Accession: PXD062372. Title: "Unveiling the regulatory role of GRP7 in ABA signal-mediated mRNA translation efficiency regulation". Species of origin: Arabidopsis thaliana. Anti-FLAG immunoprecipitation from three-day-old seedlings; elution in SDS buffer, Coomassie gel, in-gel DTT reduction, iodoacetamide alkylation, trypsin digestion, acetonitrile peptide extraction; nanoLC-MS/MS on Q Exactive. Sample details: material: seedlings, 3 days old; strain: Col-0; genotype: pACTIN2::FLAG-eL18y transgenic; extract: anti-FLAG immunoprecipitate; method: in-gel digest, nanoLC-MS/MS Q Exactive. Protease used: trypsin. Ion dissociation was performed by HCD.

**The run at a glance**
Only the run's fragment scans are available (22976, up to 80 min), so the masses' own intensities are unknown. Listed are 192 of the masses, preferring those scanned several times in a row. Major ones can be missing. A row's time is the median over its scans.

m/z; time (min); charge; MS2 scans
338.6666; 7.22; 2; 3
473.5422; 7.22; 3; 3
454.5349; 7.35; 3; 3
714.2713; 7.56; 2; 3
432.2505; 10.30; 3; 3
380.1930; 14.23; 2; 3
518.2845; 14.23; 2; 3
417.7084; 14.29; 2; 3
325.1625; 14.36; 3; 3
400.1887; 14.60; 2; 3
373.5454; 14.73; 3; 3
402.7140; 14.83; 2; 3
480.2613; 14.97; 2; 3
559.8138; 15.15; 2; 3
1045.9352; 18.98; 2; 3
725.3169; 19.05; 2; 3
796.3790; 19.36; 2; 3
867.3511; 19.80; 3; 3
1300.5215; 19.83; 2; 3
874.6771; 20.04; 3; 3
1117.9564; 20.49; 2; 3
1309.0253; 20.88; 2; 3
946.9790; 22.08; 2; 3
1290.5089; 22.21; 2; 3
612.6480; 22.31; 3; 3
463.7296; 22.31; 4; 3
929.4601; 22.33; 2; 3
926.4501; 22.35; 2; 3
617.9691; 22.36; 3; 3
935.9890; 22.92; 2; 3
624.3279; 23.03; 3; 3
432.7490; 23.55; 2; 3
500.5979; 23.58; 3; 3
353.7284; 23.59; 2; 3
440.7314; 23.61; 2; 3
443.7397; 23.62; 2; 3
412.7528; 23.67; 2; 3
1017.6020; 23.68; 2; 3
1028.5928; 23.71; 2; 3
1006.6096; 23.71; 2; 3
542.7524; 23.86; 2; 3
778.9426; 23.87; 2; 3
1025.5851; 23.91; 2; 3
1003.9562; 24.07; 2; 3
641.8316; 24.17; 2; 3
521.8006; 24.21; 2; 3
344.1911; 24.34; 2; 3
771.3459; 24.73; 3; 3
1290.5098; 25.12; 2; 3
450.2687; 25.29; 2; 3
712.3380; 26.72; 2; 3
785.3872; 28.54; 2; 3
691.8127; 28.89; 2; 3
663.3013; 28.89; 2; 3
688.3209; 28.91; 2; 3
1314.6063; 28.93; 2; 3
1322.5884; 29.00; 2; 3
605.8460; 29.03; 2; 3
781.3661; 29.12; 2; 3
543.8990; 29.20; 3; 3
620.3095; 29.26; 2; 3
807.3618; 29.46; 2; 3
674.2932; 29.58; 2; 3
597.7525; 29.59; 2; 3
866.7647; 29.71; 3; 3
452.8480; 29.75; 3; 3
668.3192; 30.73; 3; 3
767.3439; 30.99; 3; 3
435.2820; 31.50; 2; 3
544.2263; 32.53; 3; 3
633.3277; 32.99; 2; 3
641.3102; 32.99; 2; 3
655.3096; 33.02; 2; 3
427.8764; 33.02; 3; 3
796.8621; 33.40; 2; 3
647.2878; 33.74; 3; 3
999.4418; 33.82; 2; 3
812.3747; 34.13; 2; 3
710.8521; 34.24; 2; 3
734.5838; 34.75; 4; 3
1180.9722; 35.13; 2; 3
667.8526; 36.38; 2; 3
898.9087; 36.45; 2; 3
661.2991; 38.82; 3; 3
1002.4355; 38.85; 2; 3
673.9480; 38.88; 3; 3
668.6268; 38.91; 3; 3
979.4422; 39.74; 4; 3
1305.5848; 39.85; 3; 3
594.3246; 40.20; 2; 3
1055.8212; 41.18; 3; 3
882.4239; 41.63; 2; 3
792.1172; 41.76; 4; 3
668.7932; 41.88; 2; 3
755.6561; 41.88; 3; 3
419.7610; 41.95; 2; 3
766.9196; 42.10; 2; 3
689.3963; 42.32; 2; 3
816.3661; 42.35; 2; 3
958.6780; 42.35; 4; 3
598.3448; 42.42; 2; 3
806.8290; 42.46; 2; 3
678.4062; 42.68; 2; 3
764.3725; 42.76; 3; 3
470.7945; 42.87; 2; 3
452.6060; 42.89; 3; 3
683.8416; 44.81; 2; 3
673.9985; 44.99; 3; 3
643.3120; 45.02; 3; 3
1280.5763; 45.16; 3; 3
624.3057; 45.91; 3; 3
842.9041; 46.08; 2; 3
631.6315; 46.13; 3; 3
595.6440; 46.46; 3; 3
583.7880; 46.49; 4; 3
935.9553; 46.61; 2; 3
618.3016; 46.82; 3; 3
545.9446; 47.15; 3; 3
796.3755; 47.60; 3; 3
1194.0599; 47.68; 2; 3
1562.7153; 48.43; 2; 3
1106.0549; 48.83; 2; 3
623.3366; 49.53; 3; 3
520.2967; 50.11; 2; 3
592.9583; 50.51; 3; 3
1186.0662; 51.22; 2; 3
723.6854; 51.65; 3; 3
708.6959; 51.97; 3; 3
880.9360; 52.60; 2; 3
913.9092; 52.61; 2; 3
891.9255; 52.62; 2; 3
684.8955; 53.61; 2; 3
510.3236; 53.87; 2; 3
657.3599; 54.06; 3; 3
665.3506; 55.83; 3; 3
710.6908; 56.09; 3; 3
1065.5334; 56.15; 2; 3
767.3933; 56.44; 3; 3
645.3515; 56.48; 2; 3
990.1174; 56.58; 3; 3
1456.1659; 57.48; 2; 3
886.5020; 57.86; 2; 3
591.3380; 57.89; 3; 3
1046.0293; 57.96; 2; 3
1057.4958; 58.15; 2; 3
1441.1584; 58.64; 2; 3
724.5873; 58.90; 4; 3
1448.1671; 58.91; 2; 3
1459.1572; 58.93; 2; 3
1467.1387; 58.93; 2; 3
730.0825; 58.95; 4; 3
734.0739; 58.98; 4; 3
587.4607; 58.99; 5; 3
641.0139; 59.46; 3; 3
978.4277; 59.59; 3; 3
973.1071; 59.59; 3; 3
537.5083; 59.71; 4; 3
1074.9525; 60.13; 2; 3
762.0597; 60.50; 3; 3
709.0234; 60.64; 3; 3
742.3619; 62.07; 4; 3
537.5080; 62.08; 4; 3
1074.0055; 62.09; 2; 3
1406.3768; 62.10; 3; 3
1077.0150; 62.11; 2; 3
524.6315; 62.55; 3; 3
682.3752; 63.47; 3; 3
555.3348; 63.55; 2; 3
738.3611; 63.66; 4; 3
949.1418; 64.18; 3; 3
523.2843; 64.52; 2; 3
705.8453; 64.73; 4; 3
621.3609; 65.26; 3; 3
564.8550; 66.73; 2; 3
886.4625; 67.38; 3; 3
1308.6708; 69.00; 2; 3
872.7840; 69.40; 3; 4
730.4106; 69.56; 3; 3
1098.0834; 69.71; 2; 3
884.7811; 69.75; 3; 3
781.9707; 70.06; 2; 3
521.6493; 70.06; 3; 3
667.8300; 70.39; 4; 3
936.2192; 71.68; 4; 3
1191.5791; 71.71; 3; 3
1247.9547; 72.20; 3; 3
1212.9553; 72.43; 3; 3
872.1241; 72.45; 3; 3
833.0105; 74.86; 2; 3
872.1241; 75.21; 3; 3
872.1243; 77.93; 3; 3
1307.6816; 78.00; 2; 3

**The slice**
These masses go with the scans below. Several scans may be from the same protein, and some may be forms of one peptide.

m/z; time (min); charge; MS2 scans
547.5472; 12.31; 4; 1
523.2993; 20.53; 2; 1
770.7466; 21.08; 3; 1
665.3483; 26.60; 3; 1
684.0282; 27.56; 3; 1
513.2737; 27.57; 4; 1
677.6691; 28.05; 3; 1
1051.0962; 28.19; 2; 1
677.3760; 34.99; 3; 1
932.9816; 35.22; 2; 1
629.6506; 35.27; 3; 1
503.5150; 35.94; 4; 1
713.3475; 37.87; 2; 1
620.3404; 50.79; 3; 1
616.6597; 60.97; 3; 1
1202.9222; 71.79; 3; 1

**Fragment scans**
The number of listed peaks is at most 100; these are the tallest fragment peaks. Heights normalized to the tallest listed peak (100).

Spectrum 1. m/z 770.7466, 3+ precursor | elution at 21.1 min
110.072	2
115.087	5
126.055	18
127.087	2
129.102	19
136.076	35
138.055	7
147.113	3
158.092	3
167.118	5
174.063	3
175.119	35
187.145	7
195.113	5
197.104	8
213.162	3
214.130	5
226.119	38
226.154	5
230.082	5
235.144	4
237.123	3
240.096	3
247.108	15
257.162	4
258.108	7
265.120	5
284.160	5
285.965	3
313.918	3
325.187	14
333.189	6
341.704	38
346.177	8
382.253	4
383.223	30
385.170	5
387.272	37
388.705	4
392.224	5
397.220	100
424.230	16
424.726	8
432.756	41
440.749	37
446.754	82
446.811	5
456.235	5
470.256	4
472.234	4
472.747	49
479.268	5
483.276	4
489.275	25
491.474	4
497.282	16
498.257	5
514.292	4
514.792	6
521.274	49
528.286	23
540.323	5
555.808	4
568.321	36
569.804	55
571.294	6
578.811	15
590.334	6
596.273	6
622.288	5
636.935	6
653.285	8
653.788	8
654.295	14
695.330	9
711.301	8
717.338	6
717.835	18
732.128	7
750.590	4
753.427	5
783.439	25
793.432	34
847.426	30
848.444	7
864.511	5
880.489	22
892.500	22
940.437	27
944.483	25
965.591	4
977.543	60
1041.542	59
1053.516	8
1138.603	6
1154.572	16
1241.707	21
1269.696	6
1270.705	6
Candidate peptides: {"GRPK[+58.0055]APQVYTIPPPKEQM[+15.9949]AK": "moderate"}
Fragment assignments:
- 129.10: y1-H2O
- 136.08: imm. Y
- 147.11: y1
- 167.12: internal-PP-CO
- 195.11: internal-PP
- 197.10: b2-NH3
- 214.13: b2
- 226.12: internal-PQ
- 226.15: internal-PK
- 237.12: internal-YT-CO
- 240.10: internal-EQ-H2O
- 247.11: internal-YT-H2O
- 258.11: internal-EQ
- 265.12: internal-YT
- 284.16: internal-PK[+58.0055]
- 325.19: internal-PQV
- 333.19: b6++
- 388.71: b7-NH3++
- 397.22: b7++
- 440.75: y8-CH4SO++
- 446.75: b8++
- 472.75: y8++
- 479.27: b4-H2O
- 489.28: y9-CH4SO++
- 497.28: b4
- 521.27: y9++
- 528.29: b9++
- 540.32: a5
- 568.32: b5
- 569.80: b10-H2O++
- 578.81: b10++
- 622.29: y5
- 783.44: y7-CH4SO
- 793.43: b7
- 864.51: a8
- 880.49: y8-CH4SO
- 892.50: b8
- 944.48: y8
- 977.54: y9-CH4SO
- 1041.54: y9
- 1138.60: b10-H2O
- 1241.71: a11
- 1269.70: b11
- 1270.71: b11 13C

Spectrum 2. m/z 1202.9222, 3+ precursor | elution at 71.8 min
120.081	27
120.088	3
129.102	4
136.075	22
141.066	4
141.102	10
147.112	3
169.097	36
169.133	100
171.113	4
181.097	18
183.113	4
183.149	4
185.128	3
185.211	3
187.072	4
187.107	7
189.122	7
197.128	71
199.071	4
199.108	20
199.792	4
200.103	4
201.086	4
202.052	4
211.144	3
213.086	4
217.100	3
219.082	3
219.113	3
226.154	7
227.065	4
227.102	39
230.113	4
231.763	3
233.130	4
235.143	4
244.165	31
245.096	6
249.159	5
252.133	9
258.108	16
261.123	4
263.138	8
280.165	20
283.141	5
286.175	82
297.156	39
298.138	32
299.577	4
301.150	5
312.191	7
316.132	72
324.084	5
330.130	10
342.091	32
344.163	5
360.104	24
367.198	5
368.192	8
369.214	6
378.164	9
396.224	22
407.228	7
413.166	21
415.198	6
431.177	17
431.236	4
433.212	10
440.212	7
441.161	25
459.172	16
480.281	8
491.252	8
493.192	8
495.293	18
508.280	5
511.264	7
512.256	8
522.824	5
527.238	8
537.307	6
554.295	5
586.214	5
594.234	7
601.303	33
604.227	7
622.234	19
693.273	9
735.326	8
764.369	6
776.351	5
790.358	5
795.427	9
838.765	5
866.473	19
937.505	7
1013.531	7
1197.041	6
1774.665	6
Candidate peptides: {"EDDVYIAPAQVVTQAAFVPEAPLTTTDYPAM[+15.9949]PVA": "strong"}
From: Small ribosomal subunit protein uS3x (RPS3C, Q9FJA6)
Fragment assignments:
- 120.08: imm. F
- 136.08: imm. Y
- 171.11: y2-H2O
- 189.12: y2
- 227.07: b2-H2O
- 283.14: internal-TQA-H2O
- 286.18: y3
- 297.16: internal-PAQ
- 298.14: internal-PEA
- 301.15: internal-TQA
- 312.19: internal-PLT
- 316.13: internal-PAM[+15.9949]
- 330.13: internal-DDV
- 342.09: b3-H2O
- 344.16: internal-M[+15.9949]PV
- 360.10: b3
- 368.19: internal-APAQ
- 369.21: y4-CH4SO
- 378.16: internal-DVY
- 396.22: internal-PAQV
- 415.20: y4-H2O
- 431.18: a4
- 433.21: y4
- 441.16: b4-H2O
- 459.17: b4
- 491.25: internal-DVYI
- 493.19: internal-DDVY
- 495.29: internal-PAQVV
- 508.28: internal-PEAPL
- 512.26: internal-PAM[+15.9949]PV
- 601.30: y6
- 604.23: b5-H2O
- 622.23: b5
- 735.33: b6
- 764.37: y7

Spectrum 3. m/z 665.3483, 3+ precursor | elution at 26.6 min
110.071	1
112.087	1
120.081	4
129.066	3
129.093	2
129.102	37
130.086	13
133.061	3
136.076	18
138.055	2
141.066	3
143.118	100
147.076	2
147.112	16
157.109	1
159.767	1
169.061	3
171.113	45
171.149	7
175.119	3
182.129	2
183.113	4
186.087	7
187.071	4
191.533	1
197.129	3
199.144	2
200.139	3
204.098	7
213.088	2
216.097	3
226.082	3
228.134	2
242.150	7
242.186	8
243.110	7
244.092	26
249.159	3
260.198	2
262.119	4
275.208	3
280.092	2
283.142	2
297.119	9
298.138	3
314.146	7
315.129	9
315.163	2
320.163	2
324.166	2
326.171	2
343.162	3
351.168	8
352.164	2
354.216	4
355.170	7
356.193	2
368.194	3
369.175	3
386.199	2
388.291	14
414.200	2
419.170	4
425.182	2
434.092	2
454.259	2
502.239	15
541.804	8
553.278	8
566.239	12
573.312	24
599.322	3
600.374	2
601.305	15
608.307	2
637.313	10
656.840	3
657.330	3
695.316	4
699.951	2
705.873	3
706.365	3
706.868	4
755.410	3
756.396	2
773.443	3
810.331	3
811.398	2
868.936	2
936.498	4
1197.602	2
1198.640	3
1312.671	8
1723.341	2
Candidate peptides: {"AVANQVVDN[+0.9840]YYRPDLKK": "very strong"}
From: Large ribosomal subunit protein eL28z (RPL28A, O82204)
Fragment assignments:
- 112.09: imm. R-NH3
- 129.10: y1-H2O
- 130.09: y1-NH3
- 136.08: imm. Y
- 143.12: a2
- 147.11: y1
- 171.11: b2
- 242.15: b3
- 275.21: y2
- 314.15: internal-ANQ
- 326.17: internal-PDL
- 356.19: b4
- 388.29: y3
- 541.80: y8++
- 599.32: y9++
- 600.37: y5
- 656.84: y10++
- 706.37: y11++
- 706.87: y11++ 13C
- 1312.67: y10

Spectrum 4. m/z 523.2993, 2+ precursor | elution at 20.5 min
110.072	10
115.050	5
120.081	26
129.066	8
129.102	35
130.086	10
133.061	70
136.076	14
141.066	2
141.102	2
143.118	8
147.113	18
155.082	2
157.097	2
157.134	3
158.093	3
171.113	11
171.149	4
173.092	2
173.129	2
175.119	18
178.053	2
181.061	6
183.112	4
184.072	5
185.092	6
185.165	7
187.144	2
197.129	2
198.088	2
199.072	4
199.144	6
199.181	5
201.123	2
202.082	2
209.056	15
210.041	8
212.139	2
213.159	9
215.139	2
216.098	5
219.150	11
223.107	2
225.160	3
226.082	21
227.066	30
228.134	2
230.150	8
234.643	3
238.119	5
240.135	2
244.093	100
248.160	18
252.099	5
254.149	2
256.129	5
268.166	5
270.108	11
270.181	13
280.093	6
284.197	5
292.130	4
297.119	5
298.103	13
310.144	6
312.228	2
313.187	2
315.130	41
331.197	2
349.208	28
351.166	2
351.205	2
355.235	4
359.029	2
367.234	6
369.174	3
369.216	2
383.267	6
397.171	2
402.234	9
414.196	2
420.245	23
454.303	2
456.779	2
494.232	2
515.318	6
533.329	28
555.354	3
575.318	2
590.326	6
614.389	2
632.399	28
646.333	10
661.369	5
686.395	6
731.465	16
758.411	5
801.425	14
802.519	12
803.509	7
Candidate peptides: {"DQAVVLATTK": "very strong"}
From: Large ribosomal subunit protein eL28z (RPL28A, O82204)
Fragment assignments:
- 129.10: y1-H2O
- 130.09: y1-NH3
- 143.12: internal-AV-CO
- 147.11: y1
- 155.08: internal-AT-H2O
- 171.11: internal-AV
- 171.15: internal-VV-CO
- 173.09: internal-AT
- 185.17: internal-VL-CO
- 199.14: internal-VV
- 213.16: internal-VL
- 216.10: a2
- 226.08: b2-H2O
- 227.07: b2-NH3
- 230.15: y2-H2O
- 244.09: b2
- 248.16: y2
- 270.18: internal-AVV
- 284.20: internal-VLA
- 297.12: b3-H2O
- 298.10: b3-NH3
- 312.23: internal-VVL
- 315.13: b3
- 331.20: y3-H2O
- 349.21: y3
- 383.27: internal-AVVL
- 397.17: b4-NH3
- 402.23: y4-H2O
- 414.20: b4
- 420.25: y4
- 456.78: y9-H2O++
- 515.32: y5-H2O
- 533.33: y5
- 614.39: y6-H2O
- 632.40: y6
- 731.47: y7

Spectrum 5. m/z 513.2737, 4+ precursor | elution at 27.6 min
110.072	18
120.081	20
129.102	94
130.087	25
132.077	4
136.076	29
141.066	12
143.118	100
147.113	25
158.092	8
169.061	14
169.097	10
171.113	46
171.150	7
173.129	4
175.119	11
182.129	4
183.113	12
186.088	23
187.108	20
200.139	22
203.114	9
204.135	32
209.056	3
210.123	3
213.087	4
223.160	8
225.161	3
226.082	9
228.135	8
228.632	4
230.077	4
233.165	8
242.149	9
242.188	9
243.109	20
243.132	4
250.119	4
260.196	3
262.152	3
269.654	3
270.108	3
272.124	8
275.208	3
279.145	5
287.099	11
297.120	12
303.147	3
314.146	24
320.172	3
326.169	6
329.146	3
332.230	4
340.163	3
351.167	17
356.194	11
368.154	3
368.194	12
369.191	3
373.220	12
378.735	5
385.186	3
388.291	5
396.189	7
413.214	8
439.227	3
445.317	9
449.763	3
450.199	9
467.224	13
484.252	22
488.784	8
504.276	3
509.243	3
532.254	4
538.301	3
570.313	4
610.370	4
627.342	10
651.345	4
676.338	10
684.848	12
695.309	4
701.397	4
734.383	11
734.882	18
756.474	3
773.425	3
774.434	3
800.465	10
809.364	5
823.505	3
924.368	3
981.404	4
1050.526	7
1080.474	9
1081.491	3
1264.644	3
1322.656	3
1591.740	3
Candidate peptides: {"AVANQVVDNYYRPD[+57.0215]LKK": "very weak", "AVANQVVDNYYRPDLK[+57.0215]K": "very weak"}
From: Large ribosomal subunit protein eL28z (RPL28A, O82204), if the peptide is right
Fragment assignments (top candidate):
- 129.10: y1-H2O
- 130.09: y1-NH3
- 136.08: imm. Y
- 143.12: a2
- 147.11: y1
- 171.11: b2
- 242.15: b3
- 275.21: y2
- 314.15: internal-ANQ
- 329.15: internal-VDN
- 356.19: b4
- 388.29: y3
- 413.21: internal-VANQ
- 467.22: b5-NH3
- 484.25: b5
- 488.78: y7++
- 570.31: y8++
- 627.34: y9++
- 676.34: y10-NH3++
- 684.85: y10++
- 734.38: y11++
- 734.88: y11++ 13C

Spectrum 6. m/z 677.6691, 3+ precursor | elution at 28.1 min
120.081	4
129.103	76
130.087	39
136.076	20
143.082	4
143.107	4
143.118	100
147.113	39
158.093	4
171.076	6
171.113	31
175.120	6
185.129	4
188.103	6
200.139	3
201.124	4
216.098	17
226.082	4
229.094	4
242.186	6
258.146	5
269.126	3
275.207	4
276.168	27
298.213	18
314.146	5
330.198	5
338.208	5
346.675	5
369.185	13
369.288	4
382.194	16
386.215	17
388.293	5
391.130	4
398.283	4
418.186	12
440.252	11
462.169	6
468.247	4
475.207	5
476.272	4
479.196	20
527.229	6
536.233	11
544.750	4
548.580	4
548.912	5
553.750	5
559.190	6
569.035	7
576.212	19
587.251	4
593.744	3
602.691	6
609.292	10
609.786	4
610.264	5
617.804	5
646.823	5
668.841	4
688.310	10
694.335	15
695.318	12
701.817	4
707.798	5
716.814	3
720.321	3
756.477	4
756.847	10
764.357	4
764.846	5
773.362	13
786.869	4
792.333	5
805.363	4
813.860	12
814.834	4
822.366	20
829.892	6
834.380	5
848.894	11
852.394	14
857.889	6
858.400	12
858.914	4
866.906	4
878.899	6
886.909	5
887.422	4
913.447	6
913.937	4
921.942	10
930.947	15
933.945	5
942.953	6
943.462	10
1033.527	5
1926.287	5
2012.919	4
Candidate peptides: {"AVANQVVDNYYRPDLKK with a calcium ion in place of two protons (+37.947 Da) (unlocalised)": "very weak"}
From: Large ribosomal subunit protein eL28z (RPL28A, O82204), if the peptide is right
Fragment assignments:
- 129.10: y1-H2O
- 130.09: y1-NH3
- 136.08: imm. Y
- 143.12: a2
- 147.11: y1
- 171.11: b2
- 275.21: y2
- 314.15: internal-ANQ
- 388.29: y3
- 707.80: b12-NH3++
- 756.48: y6
- 764.85: b13++
- 813.86: b14-NH3++
- 822.37: b14++
- 829.89: y13-NH3++
- 878.90: b15++
- 886.91: y14-NH3++
- 921.94: y15-H2O++
- 930.95: y15++
- 933.95: b16-H2O++
- 942.95: b16++
- 943.46: b16++ 13C

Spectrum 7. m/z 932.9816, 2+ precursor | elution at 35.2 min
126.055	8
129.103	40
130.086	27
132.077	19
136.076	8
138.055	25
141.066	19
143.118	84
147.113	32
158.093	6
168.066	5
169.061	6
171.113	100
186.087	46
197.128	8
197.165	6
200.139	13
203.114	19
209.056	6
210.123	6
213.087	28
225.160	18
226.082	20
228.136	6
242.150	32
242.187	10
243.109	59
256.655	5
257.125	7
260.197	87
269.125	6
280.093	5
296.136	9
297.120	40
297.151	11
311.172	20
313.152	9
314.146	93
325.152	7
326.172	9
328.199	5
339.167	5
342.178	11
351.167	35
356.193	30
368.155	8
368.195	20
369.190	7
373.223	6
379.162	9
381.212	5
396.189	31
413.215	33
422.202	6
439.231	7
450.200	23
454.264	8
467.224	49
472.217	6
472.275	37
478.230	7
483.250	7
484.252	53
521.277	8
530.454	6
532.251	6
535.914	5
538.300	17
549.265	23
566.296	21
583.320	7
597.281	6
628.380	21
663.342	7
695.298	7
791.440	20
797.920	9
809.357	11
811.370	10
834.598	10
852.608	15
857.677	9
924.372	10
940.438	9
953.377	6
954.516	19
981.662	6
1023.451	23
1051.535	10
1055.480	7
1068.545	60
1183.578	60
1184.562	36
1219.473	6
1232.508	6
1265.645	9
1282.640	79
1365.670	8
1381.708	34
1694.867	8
Relative to scan 3, the neutral mass is about 129.07 Da lighter. Recurring here: that scan's b2, b3, b4 and y1. Moved by the same mass: scan 3's y10 to 1183.58 (y9 here).
Candidate peptides: {"AVANQVVDNYYRPDLK": "very strong"}
From: Large ribosomal subunit protein eL28z (RPL28A, O82204)
Fragment assignments:
- 129.10: y1-H2O
- 130.09: y1-NH3
- 136.08: imm. Y
- 143.12: a2
- 147.11: y1
- 158.09: internal-AN-CO
- 171.11: b2
- 186.09: internal-AN
- 200.14: internal-QV-CO
- 213.09: internal-PD
- 228.14: internal-QV
- 242.15: b3
- 242.19: y2-H2O
- 243.11: internal-NQ
- 260.20: y2
- 314.15: internal-ANQ
- 326.17: internal-PDL
- 328.20: a4
- 339.17: b4-NH3
- 342.18: internal-NQV
- 356.19: b4
- 369.19: internal-RPD
- 413.22: internal-VANQ
- 454.26: y4-H2O
- 467.22: b5-NH3
- 472.28: y4
- 484.25: b5
- 532.25: internal-YRPD
- 566.30: b6-NH3
- 583.32: b6
- 597.28: internal-NYYR
- 628.38: y5
- 791.44: y6
- 954.52: y7
- 1051.54: y8-NH3
- 1068.55: y8
- 1183.58: y9
- 1282.64: y10
- 1381.71: y11
- 1694.87: y14

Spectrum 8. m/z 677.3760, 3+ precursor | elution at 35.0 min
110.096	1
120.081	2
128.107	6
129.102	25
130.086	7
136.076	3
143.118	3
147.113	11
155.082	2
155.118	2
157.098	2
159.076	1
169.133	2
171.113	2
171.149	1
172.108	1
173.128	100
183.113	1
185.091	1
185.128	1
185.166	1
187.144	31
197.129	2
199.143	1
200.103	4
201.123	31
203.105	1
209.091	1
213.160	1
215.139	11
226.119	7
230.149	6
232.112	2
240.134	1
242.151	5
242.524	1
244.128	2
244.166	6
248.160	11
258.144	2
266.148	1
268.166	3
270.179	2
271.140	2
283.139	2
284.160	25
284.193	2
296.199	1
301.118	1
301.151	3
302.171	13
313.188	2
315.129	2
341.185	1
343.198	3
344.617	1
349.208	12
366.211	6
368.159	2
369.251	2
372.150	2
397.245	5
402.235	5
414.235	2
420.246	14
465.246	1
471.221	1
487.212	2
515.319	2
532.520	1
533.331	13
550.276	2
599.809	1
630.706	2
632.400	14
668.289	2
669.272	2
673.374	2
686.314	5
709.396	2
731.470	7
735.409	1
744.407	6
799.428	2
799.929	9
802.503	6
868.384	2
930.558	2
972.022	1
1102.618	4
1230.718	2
Relative to scan 4, this peptide measures about 984.52 Da heavier. Shared peaks include that scan's y1, y2, y3, y4, y5, y6 and y7.
Candidate peptides: {"TVTIQAADKD[+57.0215]QAVVLATTK": "strong"}
From: Large ribosomal subunit protein eL28z (RPL28A, O82204)
Fragment assignments:
- 129.10: y1-H2O
- 130.09: y1-NH3
- 143.12: internal-AV-CO
- 147.11: y1
- 171.11: internal-AV
- 171.15: internal-VV-CO
- 172.11: internal-QA-CO
- 173.13: a2
- 183.11: b2-H2O
- 185.13: internal-LA
- 185.17: internal-VL-CO
- 187.14: internal-TI-CO
- 197.13: internal-TI-H2O
- 199.14: internal-VV
- 200.10: internal-QA
- 201.12: b2
- 213.16: internal-VL
- 215.14: internal-TI
- 230.15: y2-H2O
- 242.15: internal-IQ
- 244.13: internal-DK
- 248.16: y2
- 270.18: internal-AVV
- 271.14: internal-QAA
- 284.16: b3-H2O
- 301.15: internal-KD[+57.0215]
- 302.17: b3
- 313.19: internal-IQA
- 343.20: internal-TIQ
- 349.21: y3
- 372.15: internal-D[+57.0215]QA
- 397.25: b4-H2O
- 402.24: y4-H2O
- 414.24: internal-TIQA
- 420.25: y4
- 471.22: internal-D[+57.0215]QAV
- 487.21: internal-ADKD[+57.0215]
- 515.32: y5-H2O
- 533.33: y5
- 632.40: y6
- 673.37: y12++
- 731.47: y7
- 735.41: y14-H2O++
- 744.41: y14++
- 799.43: y15-H2O++
- 799.93: y15-NH3++
- 802.50: y8
- 930.56: y9
- 1102.62: y10
- 1230.72: y11

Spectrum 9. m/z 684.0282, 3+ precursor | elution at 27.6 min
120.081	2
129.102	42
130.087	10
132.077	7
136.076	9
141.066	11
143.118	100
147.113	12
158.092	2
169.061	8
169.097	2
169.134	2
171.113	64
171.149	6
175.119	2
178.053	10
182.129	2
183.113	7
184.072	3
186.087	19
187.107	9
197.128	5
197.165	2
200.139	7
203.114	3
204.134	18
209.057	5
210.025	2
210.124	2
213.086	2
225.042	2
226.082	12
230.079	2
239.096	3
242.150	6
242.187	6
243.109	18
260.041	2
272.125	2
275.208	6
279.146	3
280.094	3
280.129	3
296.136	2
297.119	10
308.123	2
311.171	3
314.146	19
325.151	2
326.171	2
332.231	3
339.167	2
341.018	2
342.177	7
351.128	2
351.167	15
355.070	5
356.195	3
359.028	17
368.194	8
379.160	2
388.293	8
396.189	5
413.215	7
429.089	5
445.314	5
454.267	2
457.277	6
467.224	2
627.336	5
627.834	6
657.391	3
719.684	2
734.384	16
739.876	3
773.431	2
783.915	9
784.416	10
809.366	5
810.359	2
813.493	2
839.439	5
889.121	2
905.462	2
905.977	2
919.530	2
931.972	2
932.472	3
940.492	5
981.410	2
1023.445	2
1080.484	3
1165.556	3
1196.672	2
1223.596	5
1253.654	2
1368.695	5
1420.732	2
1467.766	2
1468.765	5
Compared with scan 3, this peptide measures about 56.04 Da heavier. Shared peaks include scan 3's b2, b3, b4, y1, y2 and y3. Moved by the same mass, divided by the ion's charge: that scan's y9++ to 627.34, y10 to 1368.70, y11++ to 734.38.
Candidate peptides: {"AVANQVVDNYYRPD[+57.0215]LKK": "weak", "AVANQVVDNYYRPDLK[+57.0215]K": "very weak"}
From: Large ribosomal subunit protein eL28z (RPL28A, O82204), if the peptide is right
Fragment assignments (top candidate):
- 129.10: y1-H2O
- 130.09: y1-NH3
- 136.08: imm. Y
- 143.12: a2
- 147.11: y1
- 171.11: b2
- 242.15: b3
- 275.21: y2
- 314.15: internal-ANQ
- 339.17: b4-NH3
- 342.18: internal-NQV
- 356.20: b4
- 388.29: y3
- 413.22: internal-VANQ
- 467.22: b5-NH3
- 627.34: y9++
- 627.83: y9++ 13C
- 657.39: y5
- 734.38: y11++
- 783.92: y12++
- 784.42: y12++ 13C
- 813.49: y6
- 839.44: y13-NH3++
- 931.97: y15-NH3++
- 932.47: y15-NH3++ 13C
- 940.49: y15++
- 1253.65: y9
- 1368.70: y10
- 1467.77: y11

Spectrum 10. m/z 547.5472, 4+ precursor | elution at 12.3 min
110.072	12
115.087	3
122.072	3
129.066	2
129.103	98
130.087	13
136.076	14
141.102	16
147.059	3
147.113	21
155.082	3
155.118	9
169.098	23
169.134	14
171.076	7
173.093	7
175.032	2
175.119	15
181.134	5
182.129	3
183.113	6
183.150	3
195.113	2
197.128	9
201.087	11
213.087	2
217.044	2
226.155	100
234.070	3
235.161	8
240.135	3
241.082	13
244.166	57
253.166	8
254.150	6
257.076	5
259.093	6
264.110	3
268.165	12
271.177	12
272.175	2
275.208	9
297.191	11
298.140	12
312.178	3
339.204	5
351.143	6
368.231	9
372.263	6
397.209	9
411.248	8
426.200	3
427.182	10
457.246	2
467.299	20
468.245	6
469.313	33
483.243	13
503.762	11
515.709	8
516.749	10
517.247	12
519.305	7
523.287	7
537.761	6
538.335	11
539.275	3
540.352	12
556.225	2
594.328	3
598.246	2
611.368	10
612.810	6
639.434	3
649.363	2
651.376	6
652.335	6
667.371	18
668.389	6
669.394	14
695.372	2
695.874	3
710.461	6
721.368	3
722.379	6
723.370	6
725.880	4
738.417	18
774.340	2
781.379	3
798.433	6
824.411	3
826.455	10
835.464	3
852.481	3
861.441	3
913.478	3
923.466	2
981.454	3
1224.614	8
Candidate peptides: {"KAAPVAEAPKPAEEEEAPKPK": "very strong"}
From: Probable elongation factor 1-gamma 2 (At1g57720, Q9FVT2)
Fragment assignments:
- 129.10: y1-H2O
- 130.09: y1-NH3
- 147.11: y1
- 182.13: b2-H2O
- 183.11: b2-NH3
- 226.16: y2-H2O
- 235.16: y4++
- 240.14: internal-AAP
- 244.17: y2
- 253.17: b3-H2O
- 254.15: b3-NH3
- 268.17: internal-APV
- 271.18: b3
- 297.19: internal-APK
- 298.14: internal-EAP
- 339.20: internal-AAPV
- 368.23: b4
- 372.26: y3
- 397.21: internal-PVAE
- 427.18: internal-PAEE
- 467.30: b5
- 468.25: internal-PVAEA
- 469.31: y4
- 523.29: internal-PKPAE
- 538.34: b6
- 540.35: y5
- 556.23: internal-PAEEE
- 612.81: y11++
- 649.36: b7-H2O
- 652.34: internal-PKPAEE
- 669.39: y6
- 695.37: b14++
- 695.87: b14++ 13C
- 738.42: b8
- 798.43: y7
- 824.41: b16++
- 835.46: b9
- 1224.61: y11

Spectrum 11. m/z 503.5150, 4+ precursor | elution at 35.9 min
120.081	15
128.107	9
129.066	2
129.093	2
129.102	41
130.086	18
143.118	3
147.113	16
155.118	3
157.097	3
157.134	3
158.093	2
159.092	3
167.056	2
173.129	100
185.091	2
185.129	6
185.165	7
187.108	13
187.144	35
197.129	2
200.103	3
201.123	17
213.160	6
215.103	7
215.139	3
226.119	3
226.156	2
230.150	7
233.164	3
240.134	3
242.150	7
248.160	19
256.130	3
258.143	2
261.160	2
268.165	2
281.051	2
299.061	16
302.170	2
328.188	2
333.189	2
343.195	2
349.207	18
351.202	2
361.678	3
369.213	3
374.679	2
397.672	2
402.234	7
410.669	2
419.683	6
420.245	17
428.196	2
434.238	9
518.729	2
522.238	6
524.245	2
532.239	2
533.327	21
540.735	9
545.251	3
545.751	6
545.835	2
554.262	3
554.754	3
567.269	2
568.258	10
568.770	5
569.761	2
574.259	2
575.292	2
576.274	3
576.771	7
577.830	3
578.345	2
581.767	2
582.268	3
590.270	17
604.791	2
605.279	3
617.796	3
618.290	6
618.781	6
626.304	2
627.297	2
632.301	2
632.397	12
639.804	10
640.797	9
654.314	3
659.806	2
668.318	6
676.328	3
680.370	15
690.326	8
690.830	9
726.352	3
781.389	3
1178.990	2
Relative to scan 8, this peptide measures about 19.08 Da lighter. The peaks in common include scan 8's b2, b3, y1, y2, y3, y4, y5 and y6.
Candidate peptides: {"TVTIQAADKDQAVVLATTK with a calcium ion in place of two protons (+37.947 Da); the site is not settled": "strong"}
From: Large ribosomal subunit protein eL28z (RPL28A, O82204)
Fragment assignments:
- 129.10: y1-H2O
- 130.09: y1-NH3
- 147.11: y1
- 157.13: internal-LA-CO
- 173.13: a2
- 185.13: internal-LA
- 185.17: internal-VL-CO
- 187.14: internal-TI-CO
- 197.13: internal-TI-H2O
- 200.10: internal-QA
- 201.12: b2
- 213.16: internal-VL
- 215.14: internal-TI
- 230.15: y2-H2O
- 242.15: internal-IQ
- 248.16: y2
- 302.17: b3
- 343.20: internal-TIQ
- 349.21: y3
- 402.23: y4-H2O
- 420.25: y4
- 532.24: b10-H2O++
- 533.33: y5
- 578.35: y11-H2O++
- 605.28: b11++
- 632.40: y6
- 640.80: b12++
- 690.33: b13++
- 690.83: b13++ 13C
- 726.35: y14-NH3++

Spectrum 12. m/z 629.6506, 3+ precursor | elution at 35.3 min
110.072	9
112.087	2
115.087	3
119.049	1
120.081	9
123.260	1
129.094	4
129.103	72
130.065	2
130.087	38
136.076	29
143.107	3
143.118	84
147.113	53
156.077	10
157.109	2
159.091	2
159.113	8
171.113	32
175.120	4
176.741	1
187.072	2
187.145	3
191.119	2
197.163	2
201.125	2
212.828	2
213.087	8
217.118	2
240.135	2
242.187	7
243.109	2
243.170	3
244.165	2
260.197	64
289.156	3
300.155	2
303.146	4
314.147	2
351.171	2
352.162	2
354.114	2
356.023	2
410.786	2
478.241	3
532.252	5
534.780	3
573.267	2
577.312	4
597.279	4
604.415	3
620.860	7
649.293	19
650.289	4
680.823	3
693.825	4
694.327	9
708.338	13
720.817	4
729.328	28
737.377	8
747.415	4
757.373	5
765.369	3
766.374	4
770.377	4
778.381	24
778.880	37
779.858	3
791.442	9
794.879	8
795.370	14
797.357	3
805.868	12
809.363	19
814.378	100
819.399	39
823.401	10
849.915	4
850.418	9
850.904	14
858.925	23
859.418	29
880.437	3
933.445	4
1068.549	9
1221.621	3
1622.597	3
Compared with scan 7, this peptide measures about 21.98 Da heavier. Recurring here: that scan's b2, y1, y2, y6 and y8.
Candidate peptides: {"AVANQVVDNYYRPDLK plus a sodium ion in place of a proton (+21.982 Da), site not determined": "strong"}
From: Large ribosomal subunit protein eL28z (RPL28A, O82204)
Fragment assignments:
- 112.09: imm. R-NH3
- 129.10: y1-H2O
- 130.09: y1-NH3
- 136.08: imm. Y
- 143.12: a2
- 147.11: y1
- 171.11: b2
- 213.09: internal-PD
- 242.19: y2-H2O
- 243.11: internal-NQ
- 243.17: y2-NH3
- 260.20: y2
- 314.15: internal-ANQ
- 532.25: internal-YRPD
- 534.78: y8++
- 597.28: internal-NYYR
- 708.34: b12++
- 757.37: y12-H2O++
- 766.37: y12++
- 791.44: y6
- 805.87: b14-NH3++
- 814.38: b14++
- 819.40: b8
- 823.40: y13++
- 849.92: y14-H2O++
- 858.93: y14++
- 933.45: b9
- 1068.55: y8

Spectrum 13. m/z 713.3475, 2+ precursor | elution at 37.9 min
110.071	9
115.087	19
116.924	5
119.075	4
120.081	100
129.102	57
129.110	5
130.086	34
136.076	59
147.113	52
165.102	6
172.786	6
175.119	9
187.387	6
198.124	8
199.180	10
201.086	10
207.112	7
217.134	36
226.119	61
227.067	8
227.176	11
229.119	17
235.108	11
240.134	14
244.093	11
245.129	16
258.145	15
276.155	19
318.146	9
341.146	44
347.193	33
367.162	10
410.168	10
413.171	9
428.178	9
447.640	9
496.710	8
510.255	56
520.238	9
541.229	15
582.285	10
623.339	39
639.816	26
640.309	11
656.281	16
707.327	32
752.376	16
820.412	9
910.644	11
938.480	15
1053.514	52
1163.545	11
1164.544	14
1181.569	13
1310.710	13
Candidate peptides: {"FPQDSVELYAEK": "very strong"}
From: Small ribosomal subunit protein uS3x (RPS3C, Q9FJA6)
Fragment assignments:
- 120.08: imm. F
- 129.10: y1-H2O
- 130.09: y1-NH3
- 136.08: imm. Y
- 147.11: y1
- 198.12: internal-PQ-CO
- 201.09: internal-AE
- 207.11: internal-YA-CO
- 217.13: a2
- 226.12: internal-PQ
- 229.12: internal-VE
- 235.11: internal-YA
- 244.09: internal-QD
- 245.13: b2
- 258.15: y2-H2O
- 276.16: y2
- 341.15: internal-PQD
- 347.19: y3
- 428.18: internal-PQDS
- 510.26: y4
- 582.29: y10-H2O++
- 623.34: y5
- 639.82: y11++
- 752.38: y6
- 938.48: y8
- 1053.51: y9
- 1163.55: y10-H2O
- 1164.54: y10-NH3
- 1181.57: y10

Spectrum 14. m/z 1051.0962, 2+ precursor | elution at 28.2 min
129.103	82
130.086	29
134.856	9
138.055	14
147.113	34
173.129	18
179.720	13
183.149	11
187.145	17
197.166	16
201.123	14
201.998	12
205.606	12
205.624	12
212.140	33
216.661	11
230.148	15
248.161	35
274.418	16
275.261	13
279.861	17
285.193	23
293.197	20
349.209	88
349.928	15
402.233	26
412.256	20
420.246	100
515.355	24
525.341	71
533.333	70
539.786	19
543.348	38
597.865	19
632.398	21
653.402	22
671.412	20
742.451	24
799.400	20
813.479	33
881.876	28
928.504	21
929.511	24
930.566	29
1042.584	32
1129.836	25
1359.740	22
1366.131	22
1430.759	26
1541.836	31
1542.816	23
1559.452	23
Compared with scan 8, this peptide measures about 71.07 Da heavier. The peaks in common include that scan's y1, y2, y3, y4, y5, y6 and y9.
Candidate peptides: {"KTVTIQAADKDQAVVLATTK": "very strong"}
From: Large ribosomal subunit protein eL28z (RPL28A, O82204)
Fragment assignments:
- 129.10: y1-H2O
- 130.09: y1-NH3
- 147.11: y1
- 173.13: internal-TV-CO
- 201.12: internal-TV
- 212.14: b2-H2O
- 230.15: b2
- 248.16: y2
- 349.21: y3
- 402.23: y4-H2O
- 412.26: b4-H2O
- 420.25: y4
- 515.36: a5
- 525.34: b5-H2O
- 533.33: y5
- 543.35: b5
- 632.40: y6
- 653.40: b6-H2O
- 671.41: b6
- 742.45: b7
- 813.48: b8
- 928.50: b9
- 929.51: b9 13C
- 930.57: y9
- 1042.58: parent-NH3++
- 1359.74: y13
- 1430.76: y14
- 1541.84: y15-NH3

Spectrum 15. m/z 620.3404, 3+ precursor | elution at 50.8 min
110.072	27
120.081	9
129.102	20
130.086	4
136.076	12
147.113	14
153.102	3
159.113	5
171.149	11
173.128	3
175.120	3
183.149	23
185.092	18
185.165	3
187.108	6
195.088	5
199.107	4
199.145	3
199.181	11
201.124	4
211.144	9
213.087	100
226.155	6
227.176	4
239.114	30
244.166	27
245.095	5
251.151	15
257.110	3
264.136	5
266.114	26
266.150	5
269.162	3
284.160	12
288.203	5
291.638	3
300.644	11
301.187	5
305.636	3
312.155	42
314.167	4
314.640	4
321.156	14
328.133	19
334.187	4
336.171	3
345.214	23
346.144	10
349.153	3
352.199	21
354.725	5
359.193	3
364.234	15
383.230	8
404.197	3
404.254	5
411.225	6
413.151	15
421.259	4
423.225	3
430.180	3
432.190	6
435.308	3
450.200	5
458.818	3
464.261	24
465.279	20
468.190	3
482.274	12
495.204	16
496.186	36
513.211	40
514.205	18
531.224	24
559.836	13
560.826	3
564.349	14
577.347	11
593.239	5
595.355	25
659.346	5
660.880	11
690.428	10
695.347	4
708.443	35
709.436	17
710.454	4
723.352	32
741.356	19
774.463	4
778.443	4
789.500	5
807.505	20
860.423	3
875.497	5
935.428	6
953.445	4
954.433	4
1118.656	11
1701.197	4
Candidate peptides: {"QGPM[+15.9949]TPLPDVVIIHTPK": "very strong"}
From: Small ribosomal subunit protein uS3x (RPS3C, Q9FJA6)
Fragment assignments:
- 110.07: imm. H
- 129.10: y1-H2O
- 130.09: y1-NH3
- 147.11: y1
- 226.16: y2-H2O
- 244.17: y2
- 266.11: b3-NH3
- 312.16: internal-PDV
- 328.13: internal-PM[+15.9949]T-H2O
- 334.19: internal-IHT-H2O
- 345.21: y3
- 346.14: internal-PM[+15.9949]T
- 352.20: internal-IHT
- 354.73: y6++
- 364.23: internal-IIH
- 404.25: y7++
- 411.23: internal-PDVV
- 413.15: b4-NH3
- 423.23: internal-PLPD
- 430.18: b4
- 464.26: y4-H2O
- 465.28: internal-IIHT
- 482.27: y4
- 513.21: b5-H2O
- 514.21: b5-NH3
- 531.22: b5
- 559.84: y10++
- 577.35: y5-H2O
- 595.36: y5
- 690.43: y6-H2O
- 708.44: y6
- 723.35: b7-H2O
- 741.36: b7
- 789.50: y7-H2O
- 807.51: y7
- 935.43: b9-H2O
- 953.45: b9
- 1118.66: y10

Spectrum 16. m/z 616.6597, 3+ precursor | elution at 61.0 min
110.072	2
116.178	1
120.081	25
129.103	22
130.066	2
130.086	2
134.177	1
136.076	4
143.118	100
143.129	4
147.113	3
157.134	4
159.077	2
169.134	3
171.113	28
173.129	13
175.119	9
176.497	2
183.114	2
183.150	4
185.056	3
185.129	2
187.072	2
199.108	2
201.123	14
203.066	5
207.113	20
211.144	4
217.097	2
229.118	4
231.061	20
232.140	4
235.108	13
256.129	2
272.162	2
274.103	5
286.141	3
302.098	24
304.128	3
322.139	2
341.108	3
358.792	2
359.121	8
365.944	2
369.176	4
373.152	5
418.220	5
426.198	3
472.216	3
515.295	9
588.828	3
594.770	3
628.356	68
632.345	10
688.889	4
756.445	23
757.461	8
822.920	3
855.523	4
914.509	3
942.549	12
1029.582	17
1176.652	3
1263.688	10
Candidate peptides: {"GLDDAISFSSVKPIWGR": "very strong"}
From: hypothetical protein (AT9943_LOCUS16128, A0A7G2EZL9)
Fragment assignments:
- 120.08: imm. F
- 143.12: a2
- 157.13: internal-AI-CO
- 159.08: internal-DA-CO
- 171.11: b2
- 173.13: internal-IS-CO
- 175.12: y1
- 183.11: internal-IS-H2O
- 183.15: internal-PI-CO
- 185.13: internal-AI
- 187.07: internal-DA
- 201.12: internal-IS
- 203.07: internal-DD-CO
- 207.11: internal-SF-CO
- 211.14: internal-PI
- 217.10: internal-SF-H2O
- 229.12: internal-LD
- 231.06: internal-DD
- 232.14: y2
- 235.11: internal-SF
- 272.16: internal-AIS
- 286.14: b3
- 302.10: internal-DDA
- 304.13: internal-SFS-H2O
- 322.14: internal-SFS
- 418.22: y3
- 515.30: y9++
- 588.83: y10++
- 628.36: y5
- 632.35: y11++
- 688.89: y12++
- 756.45: y6
- 855.52: y7
- 942.55: y8
- 1029.58: y9
- 1176.65: y10
- 1263.69: y11

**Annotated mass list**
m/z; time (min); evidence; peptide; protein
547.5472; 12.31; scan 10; KAAPVAEAPKPAEEEEAPKPK; At1g57720
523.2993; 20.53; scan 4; DQAVVLATTK; RPL28A
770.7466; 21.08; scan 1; GRPK[+58.0055]APQVYTIPPPKEQM[+15.9949]AK (uncertain); -
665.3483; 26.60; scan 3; AVANQVVDN[+0.9840]YYRPDLKK; RPL28A
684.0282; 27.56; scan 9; AVANQVVDNYYRPD[+57.0215]LKK (uncertain); RPL28A, if the peptide is right
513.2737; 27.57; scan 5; AVANQVVDNYYRPD[+57.0215]LKK (only a guess); RPL28A, if the peptide is right
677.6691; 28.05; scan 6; AVANQVVDNYYRPDLKK and a calcium ion in place of two protons (+37.947 Da), position not fixed by the fragments (only a guess); RPL28A, if the peptide is right
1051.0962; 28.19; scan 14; KTVTIQAADKDQAVVLATTK; RPL28A
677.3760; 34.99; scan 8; TVTIQAADKD[+57.0215]QAVVLATTK; RPL28A
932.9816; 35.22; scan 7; AVANQVVDNYYRPDLK; RPL28A
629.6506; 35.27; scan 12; AVANQVVDNYYRPDLK and a sodium ion in place of a proton (+21.982 Da), position not fixed by the fragments; RPL28A
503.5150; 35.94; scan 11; TVTIQAADKDQAVVLATTK with a calcium ion in place of two protons (+37.947 Da); the site is not settled; RPL28A
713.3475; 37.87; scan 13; FPQDSVELYAEK; RPS3C
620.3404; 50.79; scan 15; QGPM[+15.9949]TPLPDVVIIHTPK; RPS3C
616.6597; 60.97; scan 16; GLDDAISFSSVKPIWGR; hypothetical protein (A0A7G2EZL9)
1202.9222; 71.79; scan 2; EDDVYIAPAQVVTQAAFVPEAPLTTTDYPAM[+15.9949]PVA; RPS3C

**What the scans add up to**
- Scans 2, 13 and 15: 3 peptides of Small ribosomal subunit protein uS3x (RPS3C, Q9FJA6). These scans cover residues 79-90 and 198-248 of its 248 residues.
- Scans 3, 4, 7, 8, 11, 12 and 14: 5 peptides of Large ribosomal subunit protein eL28z (RPL28A, O82204). These scans cover residues 55-74 and 100-116 of its 143 residues. Scans 5, 6 and 9 may belong here too.